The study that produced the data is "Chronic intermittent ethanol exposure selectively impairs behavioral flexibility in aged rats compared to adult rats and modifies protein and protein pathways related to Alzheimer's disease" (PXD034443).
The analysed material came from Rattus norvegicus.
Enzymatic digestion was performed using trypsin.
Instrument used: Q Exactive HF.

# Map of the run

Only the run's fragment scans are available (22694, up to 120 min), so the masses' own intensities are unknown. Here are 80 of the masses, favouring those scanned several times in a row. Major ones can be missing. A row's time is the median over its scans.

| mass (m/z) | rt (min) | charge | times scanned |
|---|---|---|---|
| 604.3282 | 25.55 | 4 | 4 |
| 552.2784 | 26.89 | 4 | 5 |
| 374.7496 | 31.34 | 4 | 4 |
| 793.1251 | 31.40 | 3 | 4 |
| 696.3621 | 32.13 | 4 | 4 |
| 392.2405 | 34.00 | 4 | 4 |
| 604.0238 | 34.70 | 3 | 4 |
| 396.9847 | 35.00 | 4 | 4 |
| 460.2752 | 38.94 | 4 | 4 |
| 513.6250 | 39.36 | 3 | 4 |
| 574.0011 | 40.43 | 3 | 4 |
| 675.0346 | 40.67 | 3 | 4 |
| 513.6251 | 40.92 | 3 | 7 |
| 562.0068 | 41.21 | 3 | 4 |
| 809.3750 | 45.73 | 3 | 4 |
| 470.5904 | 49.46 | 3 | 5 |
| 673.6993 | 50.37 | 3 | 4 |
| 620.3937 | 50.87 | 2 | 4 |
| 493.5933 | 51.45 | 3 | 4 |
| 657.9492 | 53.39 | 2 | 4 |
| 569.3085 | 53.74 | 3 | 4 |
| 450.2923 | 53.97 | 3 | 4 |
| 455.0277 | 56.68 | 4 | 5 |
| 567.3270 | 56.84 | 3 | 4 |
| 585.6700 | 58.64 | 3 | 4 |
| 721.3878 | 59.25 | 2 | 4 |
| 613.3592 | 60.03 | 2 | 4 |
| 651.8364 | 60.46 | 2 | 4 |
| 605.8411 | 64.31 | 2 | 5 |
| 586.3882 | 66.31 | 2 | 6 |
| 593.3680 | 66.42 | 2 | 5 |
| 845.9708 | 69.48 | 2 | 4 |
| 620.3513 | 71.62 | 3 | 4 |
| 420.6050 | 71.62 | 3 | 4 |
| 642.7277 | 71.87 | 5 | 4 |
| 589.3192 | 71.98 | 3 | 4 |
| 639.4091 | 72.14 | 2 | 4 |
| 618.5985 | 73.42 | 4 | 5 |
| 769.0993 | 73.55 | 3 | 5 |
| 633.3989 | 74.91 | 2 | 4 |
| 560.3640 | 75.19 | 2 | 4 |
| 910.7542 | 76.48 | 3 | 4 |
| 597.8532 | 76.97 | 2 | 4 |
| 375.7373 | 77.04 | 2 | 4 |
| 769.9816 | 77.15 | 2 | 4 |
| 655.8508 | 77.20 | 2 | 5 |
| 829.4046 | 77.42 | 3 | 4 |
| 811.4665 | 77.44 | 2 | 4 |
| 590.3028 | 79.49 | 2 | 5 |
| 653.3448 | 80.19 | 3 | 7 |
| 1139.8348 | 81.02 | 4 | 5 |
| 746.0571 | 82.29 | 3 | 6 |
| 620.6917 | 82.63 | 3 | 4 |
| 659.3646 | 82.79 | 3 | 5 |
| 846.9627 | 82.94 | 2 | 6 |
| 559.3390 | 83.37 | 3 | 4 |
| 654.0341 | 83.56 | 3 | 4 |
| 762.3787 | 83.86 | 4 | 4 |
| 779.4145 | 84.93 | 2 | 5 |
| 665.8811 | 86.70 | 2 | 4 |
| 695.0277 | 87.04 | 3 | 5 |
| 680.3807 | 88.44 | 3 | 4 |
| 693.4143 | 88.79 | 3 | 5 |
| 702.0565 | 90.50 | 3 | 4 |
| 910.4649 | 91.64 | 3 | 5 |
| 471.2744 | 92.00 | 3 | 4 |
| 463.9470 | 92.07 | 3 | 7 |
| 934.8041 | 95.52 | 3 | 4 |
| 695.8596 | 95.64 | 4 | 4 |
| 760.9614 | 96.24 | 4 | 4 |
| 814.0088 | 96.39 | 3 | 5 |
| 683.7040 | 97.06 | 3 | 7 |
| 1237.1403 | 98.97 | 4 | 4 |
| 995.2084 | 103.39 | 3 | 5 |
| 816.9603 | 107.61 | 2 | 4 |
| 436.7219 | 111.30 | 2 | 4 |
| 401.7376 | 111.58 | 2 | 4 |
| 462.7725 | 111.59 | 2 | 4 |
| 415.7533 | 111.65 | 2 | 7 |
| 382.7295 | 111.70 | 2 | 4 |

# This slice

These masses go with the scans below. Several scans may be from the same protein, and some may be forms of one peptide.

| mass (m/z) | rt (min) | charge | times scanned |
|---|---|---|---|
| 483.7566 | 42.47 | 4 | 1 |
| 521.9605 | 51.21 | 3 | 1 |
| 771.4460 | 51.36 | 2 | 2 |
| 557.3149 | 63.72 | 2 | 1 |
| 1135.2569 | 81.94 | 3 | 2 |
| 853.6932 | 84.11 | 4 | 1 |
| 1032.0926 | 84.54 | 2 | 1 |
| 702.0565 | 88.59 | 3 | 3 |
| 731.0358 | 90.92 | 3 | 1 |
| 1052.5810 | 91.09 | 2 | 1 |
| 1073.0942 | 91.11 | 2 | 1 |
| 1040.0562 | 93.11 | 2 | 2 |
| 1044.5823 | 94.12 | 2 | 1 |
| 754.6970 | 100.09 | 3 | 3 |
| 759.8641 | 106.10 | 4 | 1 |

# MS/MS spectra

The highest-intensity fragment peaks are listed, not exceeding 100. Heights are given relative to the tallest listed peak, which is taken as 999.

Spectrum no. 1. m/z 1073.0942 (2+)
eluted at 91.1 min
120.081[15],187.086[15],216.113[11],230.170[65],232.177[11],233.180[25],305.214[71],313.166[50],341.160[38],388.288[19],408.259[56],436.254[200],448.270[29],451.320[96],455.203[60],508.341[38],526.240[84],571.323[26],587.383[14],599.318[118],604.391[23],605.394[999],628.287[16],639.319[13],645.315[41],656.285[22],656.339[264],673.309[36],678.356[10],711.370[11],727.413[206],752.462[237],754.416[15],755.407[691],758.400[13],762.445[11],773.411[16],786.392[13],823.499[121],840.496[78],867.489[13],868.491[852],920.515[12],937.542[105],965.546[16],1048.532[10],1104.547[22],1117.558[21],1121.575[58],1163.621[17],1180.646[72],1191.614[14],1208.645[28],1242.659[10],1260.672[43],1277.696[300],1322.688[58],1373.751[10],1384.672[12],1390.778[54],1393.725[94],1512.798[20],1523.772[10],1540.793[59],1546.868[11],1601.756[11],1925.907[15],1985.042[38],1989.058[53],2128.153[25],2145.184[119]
Fragment matches: no ion series assigned
ID: no confident match

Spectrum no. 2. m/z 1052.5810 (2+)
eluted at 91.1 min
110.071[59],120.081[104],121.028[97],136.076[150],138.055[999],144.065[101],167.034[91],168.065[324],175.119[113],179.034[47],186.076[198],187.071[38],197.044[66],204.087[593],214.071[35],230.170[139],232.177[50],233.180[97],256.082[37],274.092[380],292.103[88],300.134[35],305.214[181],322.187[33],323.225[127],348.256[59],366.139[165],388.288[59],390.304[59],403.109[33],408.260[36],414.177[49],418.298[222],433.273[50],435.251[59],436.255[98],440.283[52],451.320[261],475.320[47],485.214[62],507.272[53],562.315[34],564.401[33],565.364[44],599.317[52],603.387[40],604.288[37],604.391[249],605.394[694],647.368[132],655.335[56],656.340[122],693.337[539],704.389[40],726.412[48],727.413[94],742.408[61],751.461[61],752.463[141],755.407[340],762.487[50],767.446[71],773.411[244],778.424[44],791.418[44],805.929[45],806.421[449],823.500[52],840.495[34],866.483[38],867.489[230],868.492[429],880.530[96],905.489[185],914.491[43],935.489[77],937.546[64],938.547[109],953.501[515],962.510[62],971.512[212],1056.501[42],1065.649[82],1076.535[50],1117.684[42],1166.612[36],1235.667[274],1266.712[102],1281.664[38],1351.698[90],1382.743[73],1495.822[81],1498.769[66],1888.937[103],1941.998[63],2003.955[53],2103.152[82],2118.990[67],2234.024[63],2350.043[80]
Fragment matches: 451.320 y1 +K(tmtpro), 605.394 y3 +PG, 752.463 y4 +F, 823.500 y5 +A, 937.546 y6 +N, 436.255 b1 +(tmtpro)-M, 599.317 b2 +Y, 656.340 b3 +G, 755.407 b4 +V, 868.492 b5 +L, 1281.664 b8 +PW(ox)N, 408.260 a1, 727.413 a4, 840.495 a5, 120.081 immonium F, 136.076 immonium Y, 305.214 cleaved tag
ID: (tmtpro)-MYGVLPW(ox)NAFPGK(tmtpro), 45%; or (tmtpro)-MYGVLP(ox)WNAFPGK(tmtpro), 30%
The doubt is over which residue is modified.
Protein: Myelin proteolipid protein (Plp1, P60203), if the peptide is right

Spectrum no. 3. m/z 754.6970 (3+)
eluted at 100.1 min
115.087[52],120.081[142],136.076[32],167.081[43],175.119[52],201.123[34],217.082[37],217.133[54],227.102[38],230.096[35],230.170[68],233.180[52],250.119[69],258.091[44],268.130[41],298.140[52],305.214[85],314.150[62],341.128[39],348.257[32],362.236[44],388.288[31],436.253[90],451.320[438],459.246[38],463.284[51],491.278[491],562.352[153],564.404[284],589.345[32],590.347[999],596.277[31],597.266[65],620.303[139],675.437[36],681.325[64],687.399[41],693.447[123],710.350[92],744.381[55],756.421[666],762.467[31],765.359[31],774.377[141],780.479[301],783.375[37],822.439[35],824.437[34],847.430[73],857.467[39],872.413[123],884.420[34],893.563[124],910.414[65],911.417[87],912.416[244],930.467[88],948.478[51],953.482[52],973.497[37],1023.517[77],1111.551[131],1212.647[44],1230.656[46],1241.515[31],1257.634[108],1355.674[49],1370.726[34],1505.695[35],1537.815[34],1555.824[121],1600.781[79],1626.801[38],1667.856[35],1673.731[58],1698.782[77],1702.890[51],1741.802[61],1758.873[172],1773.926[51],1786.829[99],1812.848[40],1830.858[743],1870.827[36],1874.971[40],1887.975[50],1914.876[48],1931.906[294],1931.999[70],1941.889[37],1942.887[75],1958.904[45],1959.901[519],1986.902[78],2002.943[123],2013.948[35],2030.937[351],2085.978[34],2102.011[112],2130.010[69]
Fragment matches: no ion series assigned
ID: unknown

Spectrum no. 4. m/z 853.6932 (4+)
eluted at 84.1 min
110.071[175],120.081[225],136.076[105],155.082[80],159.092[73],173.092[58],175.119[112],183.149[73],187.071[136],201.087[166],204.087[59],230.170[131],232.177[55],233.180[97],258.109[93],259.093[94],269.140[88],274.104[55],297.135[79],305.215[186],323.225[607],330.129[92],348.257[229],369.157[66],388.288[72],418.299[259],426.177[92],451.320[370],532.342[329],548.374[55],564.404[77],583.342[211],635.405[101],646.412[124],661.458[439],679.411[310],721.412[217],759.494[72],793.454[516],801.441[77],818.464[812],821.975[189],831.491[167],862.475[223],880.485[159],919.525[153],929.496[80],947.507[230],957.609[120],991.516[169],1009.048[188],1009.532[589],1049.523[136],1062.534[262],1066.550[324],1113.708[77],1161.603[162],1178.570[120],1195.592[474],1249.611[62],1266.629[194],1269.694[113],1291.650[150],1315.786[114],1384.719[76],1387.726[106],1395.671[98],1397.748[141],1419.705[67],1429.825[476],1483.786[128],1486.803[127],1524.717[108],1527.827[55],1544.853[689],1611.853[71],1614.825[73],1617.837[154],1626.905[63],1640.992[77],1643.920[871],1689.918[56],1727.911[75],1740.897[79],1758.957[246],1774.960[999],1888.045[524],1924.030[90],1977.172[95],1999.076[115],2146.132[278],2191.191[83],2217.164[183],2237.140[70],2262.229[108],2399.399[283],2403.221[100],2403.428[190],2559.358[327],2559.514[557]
Fragment matches: 451.320 y1 +K(tmtpro), 564.404 y2 +L, 661.458 y3 +P, 957.609 y6 +PAQ, 1113.708 y7 +R, 1315.786 y8 +W(ox), 1429.825 y9 +N, 1544.853 y10 +D, 1643.920 y11 +V, 1774.960 y12 +M, 1888.045 y13 +L, 1009.048 y14++ +E, 2146.132 y15 +E, 2217.164 y16 +A, 2403.221 y18 +GE, 418.299 b1 +(tmtpro)-L, 532.342 b2 +N, 679.411 b3 +F, 793.454 b4 +N, 880.485 b5 +S, 1009.532 b6 +E, 1066.550 b7 +G, 1195.592 b8 +E, 1266.629 b9 +A, 1395.671 b10 +E, 1524.717 b11 +E, 1527.827 y10-NH3, 1626.905 y11-NH3, 1999.076 y14-H2O, 862.475 b5-H2O, 991.516 b6-H2O, 1049.523 b7-NH3, 1178.570 b8-NH3, 1249.611 b9-NH3, 173.092 int. EA-CO, 187.071 int. EG, 201.087 int. EA, 258.109 int. GEA, 259.093 int. EE, 274.104 int. SEG, 330.129 int. EAE, 120.081 immonium F, 159.092 immonium W, 305.215 cleaved tag
ID: (tmtpro)-LNFNSEGEAEELMVDNW(ox)RPAQPLK(tmtpro), 90%; or (tmtpro)-LNFNSEGEAEELM(ox)VDNWRPAQPLK(tmtpro), 5%
The doubt is over which residue is modified.
Protein: Carbonic anhydrase 2 (Ca2, P27139)

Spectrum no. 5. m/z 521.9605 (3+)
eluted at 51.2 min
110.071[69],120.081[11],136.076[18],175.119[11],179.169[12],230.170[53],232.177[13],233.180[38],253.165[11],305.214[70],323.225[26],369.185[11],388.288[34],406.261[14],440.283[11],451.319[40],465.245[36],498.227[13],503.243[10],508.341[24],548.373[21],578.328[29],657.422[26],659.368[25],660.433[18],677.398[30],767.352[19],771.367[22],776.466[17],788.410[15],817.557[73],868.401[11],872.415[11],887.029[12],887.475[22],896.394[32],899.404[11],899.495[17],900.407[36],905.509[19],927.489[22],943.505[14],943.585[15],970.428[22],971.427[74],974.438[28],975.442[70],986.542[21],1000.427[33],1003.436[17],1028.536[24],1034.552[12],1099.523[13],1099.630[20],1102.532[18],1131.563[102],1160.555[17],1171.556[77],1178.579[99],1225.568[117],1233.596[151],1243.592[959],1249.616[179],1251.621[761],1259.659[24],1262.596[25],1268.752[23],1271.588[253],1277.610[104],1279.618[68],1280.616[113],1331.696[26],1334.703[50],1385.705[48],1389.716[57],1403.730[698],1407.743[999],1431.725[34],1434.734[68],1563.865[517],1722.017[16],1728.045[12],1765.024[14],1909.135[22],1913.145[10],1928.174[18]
Fragment matches: 451.319 y1 +K(tmtpro), 508.341 y2 +G, 659.368 y3 +E(na), 788.410 y4 +E, 887.475 y5 +V, 986.542 y6 +V, 1099.630 y7 +I, 465.245 b1 +(tmtpro)-C(cam), 578.328 b2 +I, 677.398 b3 +V, 776.466 b4 +V, 905.509 b5 +E, 1563.865 precursor, 305.214 cleaved tag
ID: (tmtpro)-C(cam)IVVEEGK(tmtpro) with a sodium ion in place of a proton (+21.982 Da); the site is not settled, 40%
Protein: Destrin (Dstn, Q7M0E3), if the peptide is right

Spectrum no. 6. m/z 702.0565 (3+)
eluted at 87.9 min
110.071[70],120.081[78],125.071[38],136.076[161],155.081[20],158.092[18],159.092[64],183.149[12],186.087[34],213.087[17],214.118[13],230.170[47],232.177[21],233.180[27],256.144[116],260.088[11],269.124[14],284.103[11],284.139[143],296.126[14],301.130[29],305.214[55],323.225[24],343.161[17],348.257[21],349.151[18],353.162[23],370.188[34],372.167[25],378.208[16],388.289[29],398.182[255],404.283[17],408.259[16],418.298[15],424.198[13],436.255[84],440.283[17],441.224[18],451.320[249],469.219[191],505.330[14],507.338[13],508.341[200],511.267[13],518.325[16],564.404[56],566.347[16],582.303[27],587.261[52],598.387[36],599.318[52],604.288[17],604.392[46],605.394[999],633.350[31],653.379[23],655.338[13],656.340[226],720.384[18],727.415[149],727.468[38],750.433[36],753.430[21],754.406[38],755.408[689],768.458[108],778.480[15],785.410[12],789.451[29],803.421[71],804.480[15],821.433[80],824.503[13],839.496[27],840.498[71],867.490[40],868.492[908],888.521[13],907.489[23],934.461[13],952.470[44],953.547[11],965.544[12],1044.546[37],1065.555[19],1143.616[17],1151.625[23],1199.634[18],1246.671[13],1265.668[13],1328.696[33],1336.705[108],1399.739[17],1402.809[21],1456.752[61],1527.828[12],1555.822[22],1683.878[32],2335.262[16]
Fragment matches: no ion series assigned
ID: unknown

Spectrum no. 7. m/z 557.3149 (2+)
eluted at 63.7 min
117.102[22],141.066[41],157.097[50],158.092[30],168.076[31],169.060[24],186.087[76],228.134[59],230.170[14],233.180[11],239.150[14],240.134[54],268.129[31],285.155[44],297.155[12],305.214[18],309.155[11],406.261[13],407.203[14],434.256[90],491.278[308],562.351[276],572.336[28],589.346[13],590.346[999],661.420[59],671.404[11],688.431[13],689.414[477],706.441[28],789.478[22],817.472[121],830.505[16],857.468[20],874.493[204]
Fragment matches: no ion series assigned
ID: none found

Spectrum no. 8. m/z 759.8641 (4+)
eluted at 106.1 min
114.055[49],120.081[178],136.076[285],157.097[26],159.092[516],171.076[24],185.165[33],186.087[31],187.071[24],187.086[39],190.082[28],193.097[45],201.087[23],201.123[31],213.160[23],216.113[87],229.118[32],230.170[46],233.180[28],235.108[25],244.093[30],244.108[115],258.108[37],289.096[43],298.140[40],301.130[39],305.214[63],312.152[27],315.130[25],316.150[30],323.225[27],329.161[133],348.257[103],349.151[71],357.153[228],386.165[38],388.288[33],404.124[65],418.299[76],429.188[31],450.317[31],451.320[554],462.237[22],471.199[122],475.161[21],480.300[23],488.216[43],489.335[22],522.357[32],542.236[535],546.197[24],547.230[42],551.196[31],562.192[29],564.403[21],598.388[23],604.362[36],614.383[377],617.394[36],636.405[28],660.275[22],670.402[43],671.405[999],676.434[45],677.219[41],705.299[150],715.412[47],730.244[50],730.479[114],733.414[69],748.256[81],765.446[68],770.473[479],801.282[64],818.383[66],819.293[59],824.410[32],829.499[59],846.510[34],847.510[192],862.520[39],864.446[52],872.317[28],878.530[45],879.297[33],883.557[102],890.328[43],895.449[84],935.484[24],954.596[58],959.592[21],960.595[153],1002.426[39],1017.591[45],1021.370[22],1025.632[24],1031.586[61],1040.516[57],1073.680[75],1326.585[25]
Fragment matches: 451.320 y1 +K(tmtpro), 614.383 y2 +Y, 671.405 y3 +G, 770.473 y4 +V, 883.557 y5 +I, 954.596 y6 +A, 1025.632 y7 +A, 114.055 b1 +(ac)-A, 171.076 b2 +G, 357.153 b3 +W, 471.199 b4 +N, 542.236 b5 +A, 705.299 b6 +Y, 818.383 b7 +I, 1002.426 b9-H2O, 329.161 a3, 157.097 int. VG, 185.165 int. IV-CO, 186.087 int. NA, 187.071 int. AD, 201.123 int. SL, 213.160 int. IV, 216.113 int. GW-CO, 229.118 int. ID, 235.108 int. AY, 244.093 int. QD, 244.108 int. GW, 258.108 int. DAA, 289.096 int. C(cam)Q, 298.140 int. IDS-H2O, 301.130 int. WN, 315.130 int. QDA, 316.150 int. IDS, 349.151 int. NAY, 386.165 int. QDAA, 404.124 int. C(cam)QD, 429.188 int. GWNA, 462.237 int. NAYI, 475.161 int. C(cam)QDA, 136.076 immonium Y, 159.092 immonium W, 305.214 cleaved tag
ID: (ac)-AGWNAYIDSLMADGTC(cam)QDAAIVGYK(tmtpro), 99%
Protein: Profilin-1 (Pfn1, P62963)

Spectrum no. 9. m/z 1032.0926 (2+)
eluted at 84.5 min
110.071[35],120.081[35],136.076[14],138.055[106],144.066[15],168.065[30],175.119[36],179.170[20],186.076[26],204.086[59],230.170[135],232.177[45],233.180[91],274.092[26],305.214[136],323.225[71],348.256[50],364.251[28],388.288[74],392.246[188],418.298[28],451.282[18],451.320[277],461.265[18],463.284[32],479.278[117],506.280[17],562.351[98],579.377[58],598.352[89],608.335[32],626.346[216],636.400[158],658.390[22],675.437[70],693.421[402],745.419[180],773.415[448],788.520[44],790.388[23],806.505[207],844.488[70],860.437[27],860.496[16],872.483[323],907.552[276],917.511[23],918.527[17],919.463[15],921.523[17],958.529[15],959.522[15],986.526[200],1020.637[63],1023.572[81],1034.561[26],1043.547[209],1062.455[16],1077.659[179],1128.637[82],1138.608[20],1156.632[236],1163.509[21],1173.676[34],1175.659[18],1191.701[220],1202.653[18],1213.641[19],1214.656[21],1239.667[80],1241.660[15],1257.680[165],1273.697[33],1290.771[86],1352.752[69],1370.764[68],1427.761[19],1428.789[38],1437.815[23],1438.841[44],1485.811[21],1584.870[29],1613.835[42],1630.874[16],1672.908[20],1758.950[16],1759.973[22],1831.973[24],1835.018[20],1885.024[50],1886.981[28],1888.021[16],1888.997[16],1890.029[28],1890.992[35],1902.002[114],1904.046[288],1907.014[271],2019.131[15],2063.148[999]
Fragment matches: 451.320 y1 +K(tmtpro), 579.377 y2 +Q, 636.400 y3 +G, 693.421 y4 +G, 806.505 y5 +L, 907.552 y6 +T, 1020.637 y7 +L, 1077.659 y8 +G, 1191.701 y9 +N, 1290.771 y10 +V, 392.246 b1 +(tmtpro)-S, 479.278 b2 +S, 626.346 b3 +F, 773.415 b4 +F, 872.483 b5 +V, 986.526 b6 +N, 1043.547 b7 +G, 1156.632 b8 +L, 1257.680 b9 +T, 1370.764 b10 +L, 562.351 y2-NH3, 461.265 b2-H2O, 608.335 b3-H2O, 1239.667 b9-H2O, 1352.752 b10-H2O, 364.251 a1, 451.282 a2, 598.352 a3, 745.419 a4, 844.488 a5, 958.529 a6, 1128.637 a8, 1023.572 precursor-NH3++, 120.081 immonium F, 305.214 cleaved tag
ID: (tmtpro)-SSFFVNGLTLGGQK(tmtpro), 99%
Protein: Profilin-1 (Pfn1, P62963)

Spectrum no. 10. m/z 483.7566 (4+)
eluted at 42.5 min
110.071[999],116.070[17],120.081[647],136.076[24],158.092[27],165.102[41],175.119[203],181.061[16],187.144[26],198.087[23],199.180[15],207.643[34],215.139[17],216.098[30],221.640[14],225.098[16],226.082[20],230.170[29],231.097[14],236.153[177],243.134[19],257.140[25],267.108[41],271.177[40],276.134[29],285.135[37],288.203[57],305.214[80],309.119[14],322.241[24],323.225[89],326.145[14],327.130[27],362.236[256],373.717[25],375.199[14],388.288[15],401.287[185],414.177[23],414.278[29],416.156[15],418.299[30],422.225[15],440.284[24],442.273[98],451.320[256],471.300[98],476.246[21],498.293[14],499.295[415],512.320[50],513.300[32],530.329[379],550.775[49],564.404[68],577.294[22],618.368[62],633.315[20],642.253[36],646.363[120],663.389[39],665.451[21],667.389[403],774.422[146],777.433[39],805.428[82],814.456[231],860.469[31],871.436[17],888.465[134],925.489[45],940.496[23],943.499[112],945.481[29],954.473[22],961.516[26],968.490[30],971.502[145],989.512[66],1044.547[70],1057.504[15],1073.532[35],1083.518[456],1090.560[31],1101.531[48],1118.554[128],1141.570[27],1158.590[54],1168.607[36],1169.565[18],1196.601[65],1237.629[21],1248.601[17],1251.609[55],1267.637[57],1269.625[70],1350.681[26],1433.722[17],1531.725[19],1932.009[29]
Fragment matches: 175.119 y1 +R, 288.203 y2 +I, 401.287 y3 +L, 530.329 y4 +E, 667.389 y5 +H, 814.456 y6 +F, 943.499 y7 +E, 1044.547 y8 +T, 1158.590 y9 +N, 1433.722 y11 +FQ, 362.236 b1 +(tmtpro)-G, 499.295 b2 +H, 646.363 b3 +F, 774.422 b4 +Q, 888.465 b5 +N, 989.512 b6 +T, 1118.554 b7 +E, 633.315 b8++ +F, 1531.725 b10 +HE, 158.092 y1-NH3, 271.177 y2-NH3, 512.320 y4-H2O, 513.300 y4-NH3, 925.489 y7-H2O, 1141.570 y9-NH3, 1269.625 y10-NH3, 871.436 b5-NH3, 971.502 b6-H2O, 1101.531 b7-NH3, 550.775 b7-H2O++, 1248.601 b8-NH3, 471.300 a2, 618.368 a3, 860.469 a5, 961.516 a6, 1090.560 a7, 1932.009 precursor, 198.087 int. NT-H2O, 215.139 int. EL-CO, 216.098 int. NT, 231.097 int. TE, 243.134 int. EL, 257.140 int. HF-CO, 267.108 int. HE, 276.134 int. FQ, 285.135 int. HF, 414.177 int. EFH, 110.071 immonium H, 120.081 immonium F, 305.214 cleaved tag
ID: (tmtpro)-GHFQNTEFHELIR, 99%
Protein: Serine hydrolase RBBP9 (Rbbp9, O88350)

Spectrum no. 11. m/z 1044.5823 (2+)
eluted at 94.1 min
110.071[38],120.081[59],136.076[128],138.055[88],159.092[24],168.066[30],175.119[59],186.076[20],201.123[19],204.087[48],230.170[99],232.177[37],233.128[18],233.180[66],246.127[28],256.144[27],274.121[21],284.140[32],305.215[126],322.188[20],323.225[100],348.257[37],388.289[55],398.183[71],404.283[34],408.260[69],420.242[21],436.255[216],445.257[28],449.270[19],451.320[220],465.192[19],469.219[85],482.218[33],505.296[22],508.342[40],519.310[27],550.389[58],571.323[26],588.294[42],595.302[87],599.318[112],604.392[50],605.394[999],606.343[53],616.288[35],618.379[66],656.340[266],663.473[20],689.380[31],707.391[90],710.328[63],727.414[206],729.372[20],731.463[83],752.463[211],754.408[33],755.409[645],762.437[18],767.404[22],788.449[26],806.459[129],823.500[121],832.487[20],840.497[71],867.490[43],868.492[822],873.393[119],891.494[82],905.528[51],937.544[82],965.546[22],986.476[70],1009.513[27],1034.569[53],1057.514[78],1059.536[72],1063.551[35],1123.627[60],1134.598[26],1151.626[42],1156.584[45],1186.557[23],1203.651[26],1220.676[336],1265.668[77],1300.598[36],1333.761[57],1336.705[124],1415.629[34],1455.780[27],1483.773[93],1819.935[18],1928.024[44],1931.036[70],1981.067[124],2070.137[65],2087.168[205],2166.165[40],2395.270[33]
Fragment matches: 451.320 y1 +K(tmtpro), 508.342 y2 +G, 605.394 y3 +P, 752.463 y4 +F, 823.500 y5 +A, 937.544 y6 +N, 1123.627 y7 +W, 1220.676 y8 +P, 1333.761 y9 +L, 436.255 b1 +(tmtpro)-M, 599.318 b2 +Y, 656.340 b3 +G, 755.409 b4 +V, 868.492 b5 +L, 965.546 b6 +P, 1151.626 b7 +W, 1265.668 b8 +N, 1336.705 b9 +A, 1483.773 b10 +F, 1203.651 y8-NH3, 408.260 a1, 571.323 a2, 727.414 a4, 840.497 a5, 1455.780 a10, 256.144 int. PW-CO, 284.140 int. PW, 398.183 int. PWN, 469.219 int. PWNA, 616.288 int. PWNAF, 120.081 immonium F, 136.076 immonium Y, 159.092 immonium W, 305.215 cleaved tag
ID: (tmtpro)-MYGVLPWNAFPGK(tmtpro), 99%
Protein: Myelin proteolipid protein (Plp1, P60203)

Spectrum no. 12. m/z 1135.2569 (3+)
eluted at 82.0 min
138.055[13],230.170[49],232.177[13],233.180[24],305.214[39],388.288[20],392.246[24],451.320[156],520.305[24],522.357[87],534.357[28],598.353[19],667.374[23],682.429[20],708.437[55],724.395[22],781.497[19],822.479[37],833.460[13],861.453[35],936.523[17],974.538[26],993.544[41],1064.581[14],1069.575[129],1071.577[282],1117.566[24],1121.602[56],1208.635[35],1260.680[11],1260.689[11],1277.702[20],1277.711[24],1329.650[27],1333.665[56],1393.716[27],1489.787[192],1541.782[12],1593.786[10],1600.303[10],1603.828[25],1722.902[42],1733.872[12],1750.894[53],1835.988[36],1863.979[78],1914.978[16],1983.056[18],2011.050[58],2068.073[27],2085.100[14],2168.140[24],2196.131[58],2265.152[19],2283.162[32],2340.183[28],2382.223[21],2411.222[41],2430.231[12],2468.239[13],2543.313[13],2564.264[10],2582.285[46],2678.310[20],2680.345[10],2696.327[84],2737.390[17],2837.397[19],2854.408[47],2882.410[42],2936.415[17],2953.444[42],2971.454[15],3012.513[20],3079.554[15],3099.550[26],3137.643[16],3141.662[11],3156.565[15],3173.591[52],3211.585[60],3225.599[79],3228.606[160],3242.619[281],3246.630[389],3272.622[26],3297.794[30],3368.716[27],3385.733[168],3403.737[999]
Fragment matches: 451.320 y1 +K(tmtpro), 522.357 y2 +A, 708.437 y3 +W, 822.479 y4 +N, 936.523 y5 +N, 993.544 y6 +G, 1064.581 y7 +A, 1208.635 y9 +SG, 1393.716 y11 +GQ, 1914.978 y15, 2430.231 y19, 2543.313 y20 +L, 2737.390 y22 +GH, 3012.513 y25 +GAF, 392.246 b1 +(tmtpro)-S, 520.305 b3 +GA, 667.374 b4 +F, 724.395 b5 +G, 861.453 b6 +H, 974.538 b7 +L, 1121.602 b8 +F, 1277.711 b9 +R, 1489.787 b11 +PD, 1603.828 b12 +N, 1750.894 b13 +F, 1863.979 b14 +I, 2011.050 b15 +F, 2068.073 b16 +G, 2196.131 b17 +Q, 2283.162 b18 +S, 2340.183 b19 +G, 2411.222 b20 +A, 2468.239 b21 +G, 2582.285 b22 +N, 2696.327 b23 +N, 2882.410 b24 +W, 2953.444 b25 +A, 1260.680 b9-NH3, 1733.872 b13-NH3, 2265.152 b18-H2O, 2564.264 b22-H2O, 2678.310 b23-H2O, 2936.415 b25-NH3, 833.460 a6, 1722.902 a13, 1835.988 a14, 1983.056 a15, 2168.140 a17, 2854.408 a24, 3403.737 precursor, 305.214 cleaved tag
ID: (tmtpro)-SGAFGHLFRPDNFIFGQSGAGNNWAK(tmtpro), 99%
Protein: Tubulin beta-3 chain (Tubb3, Q4QRB4)

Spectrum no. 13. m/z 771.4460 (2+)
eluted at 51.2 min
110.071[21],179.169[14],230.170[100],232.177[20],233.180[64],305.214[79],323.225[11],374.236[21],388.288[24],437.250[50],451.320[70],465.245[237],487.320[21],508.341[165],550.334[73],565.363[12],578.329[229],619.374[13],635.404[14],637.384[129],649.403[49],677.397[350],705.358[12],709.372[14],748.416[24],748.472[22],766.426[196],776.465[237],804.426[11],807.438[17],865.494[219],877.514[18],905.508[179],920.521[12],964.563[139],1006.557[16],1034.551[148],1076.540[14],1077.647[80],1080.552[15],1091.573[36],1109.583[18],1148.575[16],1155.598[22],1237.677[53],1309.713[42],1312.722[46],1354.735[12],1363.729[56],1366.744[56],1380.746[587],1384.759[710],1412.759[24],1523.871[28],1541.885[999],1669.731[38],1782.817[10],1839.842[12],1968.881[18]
Fragment matches: 451.320 y1 +K(tmtpro), 508.341 y2 +G, 637.384 y3 +E, 766.426 y4 +E, 865.494 y5 +V, 964.563 y6 +V, 1077.647 y7 +I, 465.245 b1 +(tmtpro)-C(cam), 578.329 b2 +I, 677.397 b3 +V, 776.465 b4 +V, 905.508 b5 +E, 1034.551 b6 +E, 1091.573 b7 +G, 619.374 y3-H2O, 748.416 y4-H2O, 437.250 a1, 550.334 a2, 649.403 a3, 748.472 a4, 877.514 a5, 1006.557 a6, 1541.885 precursor, 305.214 cleaved tag
ID: (tmtpro)-C(cam)IVVEEGK(tmtpro), 99%
Protein: Destrin (Dstn, Q7M0E3)

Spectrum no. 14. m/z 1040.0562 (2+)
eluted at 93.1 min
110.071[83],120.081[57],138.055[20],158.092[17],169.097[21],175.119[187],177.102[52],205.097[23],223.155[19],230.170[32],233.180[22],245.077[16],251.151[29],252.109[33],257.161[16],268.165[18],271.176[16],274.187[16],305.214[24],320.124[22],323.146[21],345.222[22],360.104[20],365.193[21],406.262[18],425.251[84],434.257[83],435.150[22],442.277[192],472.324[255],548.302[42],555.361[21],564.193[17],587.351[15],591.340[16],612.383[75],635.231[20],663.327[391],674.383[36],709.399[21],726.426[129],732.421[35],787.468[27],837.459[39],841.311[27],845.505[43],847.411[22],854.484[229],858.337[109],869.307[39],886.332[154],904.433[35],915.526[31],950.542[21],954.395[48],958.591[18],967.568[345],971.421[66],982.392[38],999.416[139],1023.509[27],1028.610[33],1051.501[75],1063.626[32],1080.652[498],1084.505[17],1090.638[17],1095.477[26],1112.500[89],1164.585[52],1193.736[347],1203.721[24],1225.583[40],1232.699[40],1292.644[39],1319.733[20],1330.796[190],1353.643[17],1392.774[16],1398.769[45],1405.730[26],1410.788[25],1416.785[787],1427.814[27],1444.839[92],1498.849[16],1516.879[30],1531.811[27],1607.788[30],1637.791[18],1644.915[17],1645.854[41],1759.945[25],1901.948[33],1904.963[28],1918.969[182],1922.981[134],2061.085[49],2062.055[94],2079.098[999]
Fragment matches: 175.119 y1 +R, 472.324 y4 +ALI, 587.351 y5 +D, 674.383 y6 +S, 787.468 y7 +I, 915.526 y8 +Q, 1028.610 y9 +L, 1232.699 y11 +GF, 1319.733 y12 +S, 1416.785 y13 +P, 1531.811 y14 +D, 1645.854 y15 +N, 434.257 b1 +(tmtpro)-E, 548.302 b2 +N, 663.327 b3 +D, 847.411 b5 +PS, 904.433 b6 +G, 1051.501 b7 +F, 1164.585 b8 +L, 1292.644 b9 +Q, 1405.730 b10 +I, 1607.788 b12 +SD, 158.092 y1-NH3, 271.176 y2-NH3, 1398.769 y13-H2O, 406.262 a1, 1023.509 a7, 2079.098 precursor, 120.081 immonium F, 305.214 cleaved tag
ID: (tmtpro)-ENDPSGFLQISDALIR, 99%
Protein: E3 ubiquitin-protein ligase TRIM9 (Trim9, Q91ZY8)

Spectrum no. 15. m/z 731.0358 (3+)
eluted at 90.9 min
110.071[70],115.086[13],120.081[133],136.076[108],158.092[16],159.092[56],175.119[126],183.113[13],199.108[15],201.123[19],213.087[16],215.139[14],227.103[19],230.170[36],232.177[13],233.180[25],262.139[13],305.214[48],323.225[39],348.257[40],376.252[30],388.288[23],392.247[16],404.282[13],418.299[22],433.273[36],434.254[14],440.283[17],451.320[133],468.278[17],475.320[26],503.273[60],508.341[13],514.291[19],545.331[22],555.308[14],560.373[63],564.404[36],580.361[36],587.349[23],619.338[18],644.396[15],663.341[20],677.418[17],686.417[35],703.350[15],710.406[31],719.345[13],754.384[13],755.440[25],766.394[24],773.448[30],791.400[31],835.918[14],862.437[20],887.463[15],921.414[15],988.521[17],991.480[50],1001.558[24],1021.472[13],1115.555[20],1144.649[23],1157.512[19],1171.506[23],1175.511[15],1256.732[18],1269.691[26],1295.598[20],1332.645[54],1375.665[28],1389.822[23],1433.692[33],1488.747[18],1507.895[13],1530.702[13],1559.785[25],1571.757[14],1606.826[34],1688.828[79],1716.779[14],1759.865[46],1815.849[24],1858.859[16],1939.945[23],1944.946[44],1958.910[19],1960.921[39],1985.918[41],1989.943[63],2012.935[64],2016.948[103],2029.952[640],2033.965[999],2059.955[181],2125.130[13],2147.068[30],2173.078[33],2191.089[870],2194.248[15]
Fragment matches: no ion series assigned
ID: no peptide assigned

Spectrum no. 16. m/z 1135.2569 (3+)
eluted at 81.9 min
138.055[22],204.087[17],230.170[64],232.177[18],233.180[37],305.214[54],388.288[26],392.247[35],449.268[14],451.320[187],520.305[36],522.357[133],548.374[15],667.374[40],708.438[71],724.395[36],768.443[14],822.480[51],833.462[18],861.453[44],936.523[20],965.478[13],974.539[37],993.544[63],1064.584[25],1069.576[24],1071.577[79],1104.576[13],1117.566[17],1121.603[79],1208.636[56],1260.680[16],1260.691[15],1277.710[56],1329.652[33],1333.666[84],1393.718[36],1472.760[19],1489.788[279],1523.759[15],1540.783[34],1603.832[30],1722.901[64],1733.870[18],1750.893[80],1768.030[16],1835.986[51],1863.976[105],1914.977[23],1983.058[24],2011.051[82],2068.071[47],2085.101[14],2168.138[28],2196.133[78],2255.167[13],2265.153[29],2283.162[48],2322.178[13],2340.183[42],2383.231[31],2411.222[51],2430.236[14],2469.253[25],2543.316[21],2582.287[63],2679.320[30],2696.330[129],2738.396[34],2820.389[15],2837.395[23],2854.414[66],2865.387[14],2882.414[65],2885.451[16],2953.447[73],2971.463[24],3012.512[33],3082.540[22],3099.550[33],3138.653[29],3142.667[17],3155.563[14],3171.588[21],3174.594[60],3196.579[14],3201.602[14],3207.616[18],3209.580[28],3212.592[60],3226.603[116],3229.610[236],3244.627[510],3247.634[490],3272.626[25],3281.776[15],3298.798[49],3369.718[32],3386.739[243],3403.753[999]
The same precursor as scan 12 and at about the same time. Recurring here: that scan's y6, y7, y9, y11, y15, y19, y20 and y25.
Fragment matches: 451.320 y1 +K(tmtpro), 522.357 y2 +A, 708.438 y3 +W, 822.480 y4 +N, 936.523 y5 +N, 993.544 y6 +G, 1064.584 y7 +A, 1208.636 y9 +SG, 1393.718 y11 +GQ, 1540.783 y12 +F, 1914.977 y15 +NFI, 2430.236 y19, 2543.316 y20 +L, 3012.512 y25, 392.247 b1 +(tmtpro)-S, 449.268 b2 +G, 520.305 b3 +A, 667.374 b4 +F, 724.395 b5 +G, 861.453 b6 +H, 974.539 b7 +L, 1121.603 b8 +F, 1277.710 b9 +R, 1489.788 b11 +PD, 1603.832 b12 +N, 1750.893 b13 +F, 1863.976 b14 +I, 2011.051 b15 +F, 2068.071 b16 +G, 2196.133 b17 +Q, 2283.162 b18 +S, 2340.183 b19 +G, 2411.222 b20 +A, 2582.287 b22 +GN, 2696.330 b23 +N, 2882.414 b24 +W, 2953.447 b25 +A, 1104.576 y8-NH3, 1523.759 y12-NH3, 1260.680 b9-NH3, 1472.760 b11-NH3, 1733.870 b13-NH3, 2265.153 b18-H2O, 2322.178 b19-H2O, 2679.320 b23-NH3, 2865.387 b24-NH3, 833.462 a6, 1722.901 a13, 1835.986 a14, 1983.058 a15, 2168.138 a17, 2255.167 a18, 2383.231 a20, 2854.414 a24, 3403.753 precursor, 305.214 cleaved tag
ID: (tmtpro)-SGAFGHLFRPDNFIFGQSGAGNNWAK(tmtpro), 99%
Protein: Tubulin beta-3 chain (Tubb3, Q4QRB4)

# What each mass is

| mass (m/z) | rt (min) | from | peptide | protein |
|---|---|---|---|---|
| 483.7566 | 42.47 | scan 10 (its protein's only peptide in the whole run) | (tmtpro)-GHFQNTEFHELIR | Rbbp9 (rests on one peptide) |
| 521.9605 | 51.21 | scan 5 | (tmtpro)-C(cam)IVVEEGK(tmtpro) and a sodium ion in place of a proton (+21.982 Da), position not fixed by the fragments (only a guess) | Dstn, if the peptide is right |
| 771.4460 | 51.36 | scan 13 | (tmtpro)-C(cam)IVVEEGK(tmtpro) | Dstn |
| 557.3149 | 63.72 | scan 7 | unknown | - |
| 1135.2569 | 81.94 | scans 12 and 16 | (tmtpro)-SGAFGHLFRPDNFIFGQSGAGNNWAK(tmtpro) | Tubb3 |
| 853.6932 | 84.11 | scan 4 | (tmtpro)-LNFNSEGEAEELMVDNW(ox)RPAQPLK(tmtpro) (site uncertain) | Ca2 |
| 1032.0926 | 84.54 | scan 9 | (tmtpro)-SSFFVNGLTLGGQK(tmtpro) | Pfn1 |
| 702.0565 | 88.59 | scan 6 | unknown | - |
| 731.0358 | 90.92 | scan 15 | unknown | - |
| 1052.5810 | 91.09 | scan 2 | (tmtpro)-MYGVLPW(ox)NAFPGK(tmtpro) (only a guess) | Plp1, if the peptide is right |
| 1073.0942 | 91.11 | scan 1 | unknown | - |
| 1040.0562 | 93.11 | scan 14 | (tmtpro)-ENDPSGFLQISDALIR | Trim9 |
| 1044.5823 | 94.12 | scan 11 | (tmtpro)-MYGVLPWNAFPGK(tmtpro) | Plp1 |
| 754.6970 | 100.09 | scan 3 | unknown | - |
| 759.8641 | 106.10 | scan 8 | (ac)-AGWNAYIDSLMADGTC(cam)QDAAIVGYK(tmtpro) | Pfn1 |

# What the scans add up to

- Scans 8 and 9: 2 peptides of Profilin-1 (Pfn1, P62963). These scans cover residues 2-26 and 57-70 of its 140 residues.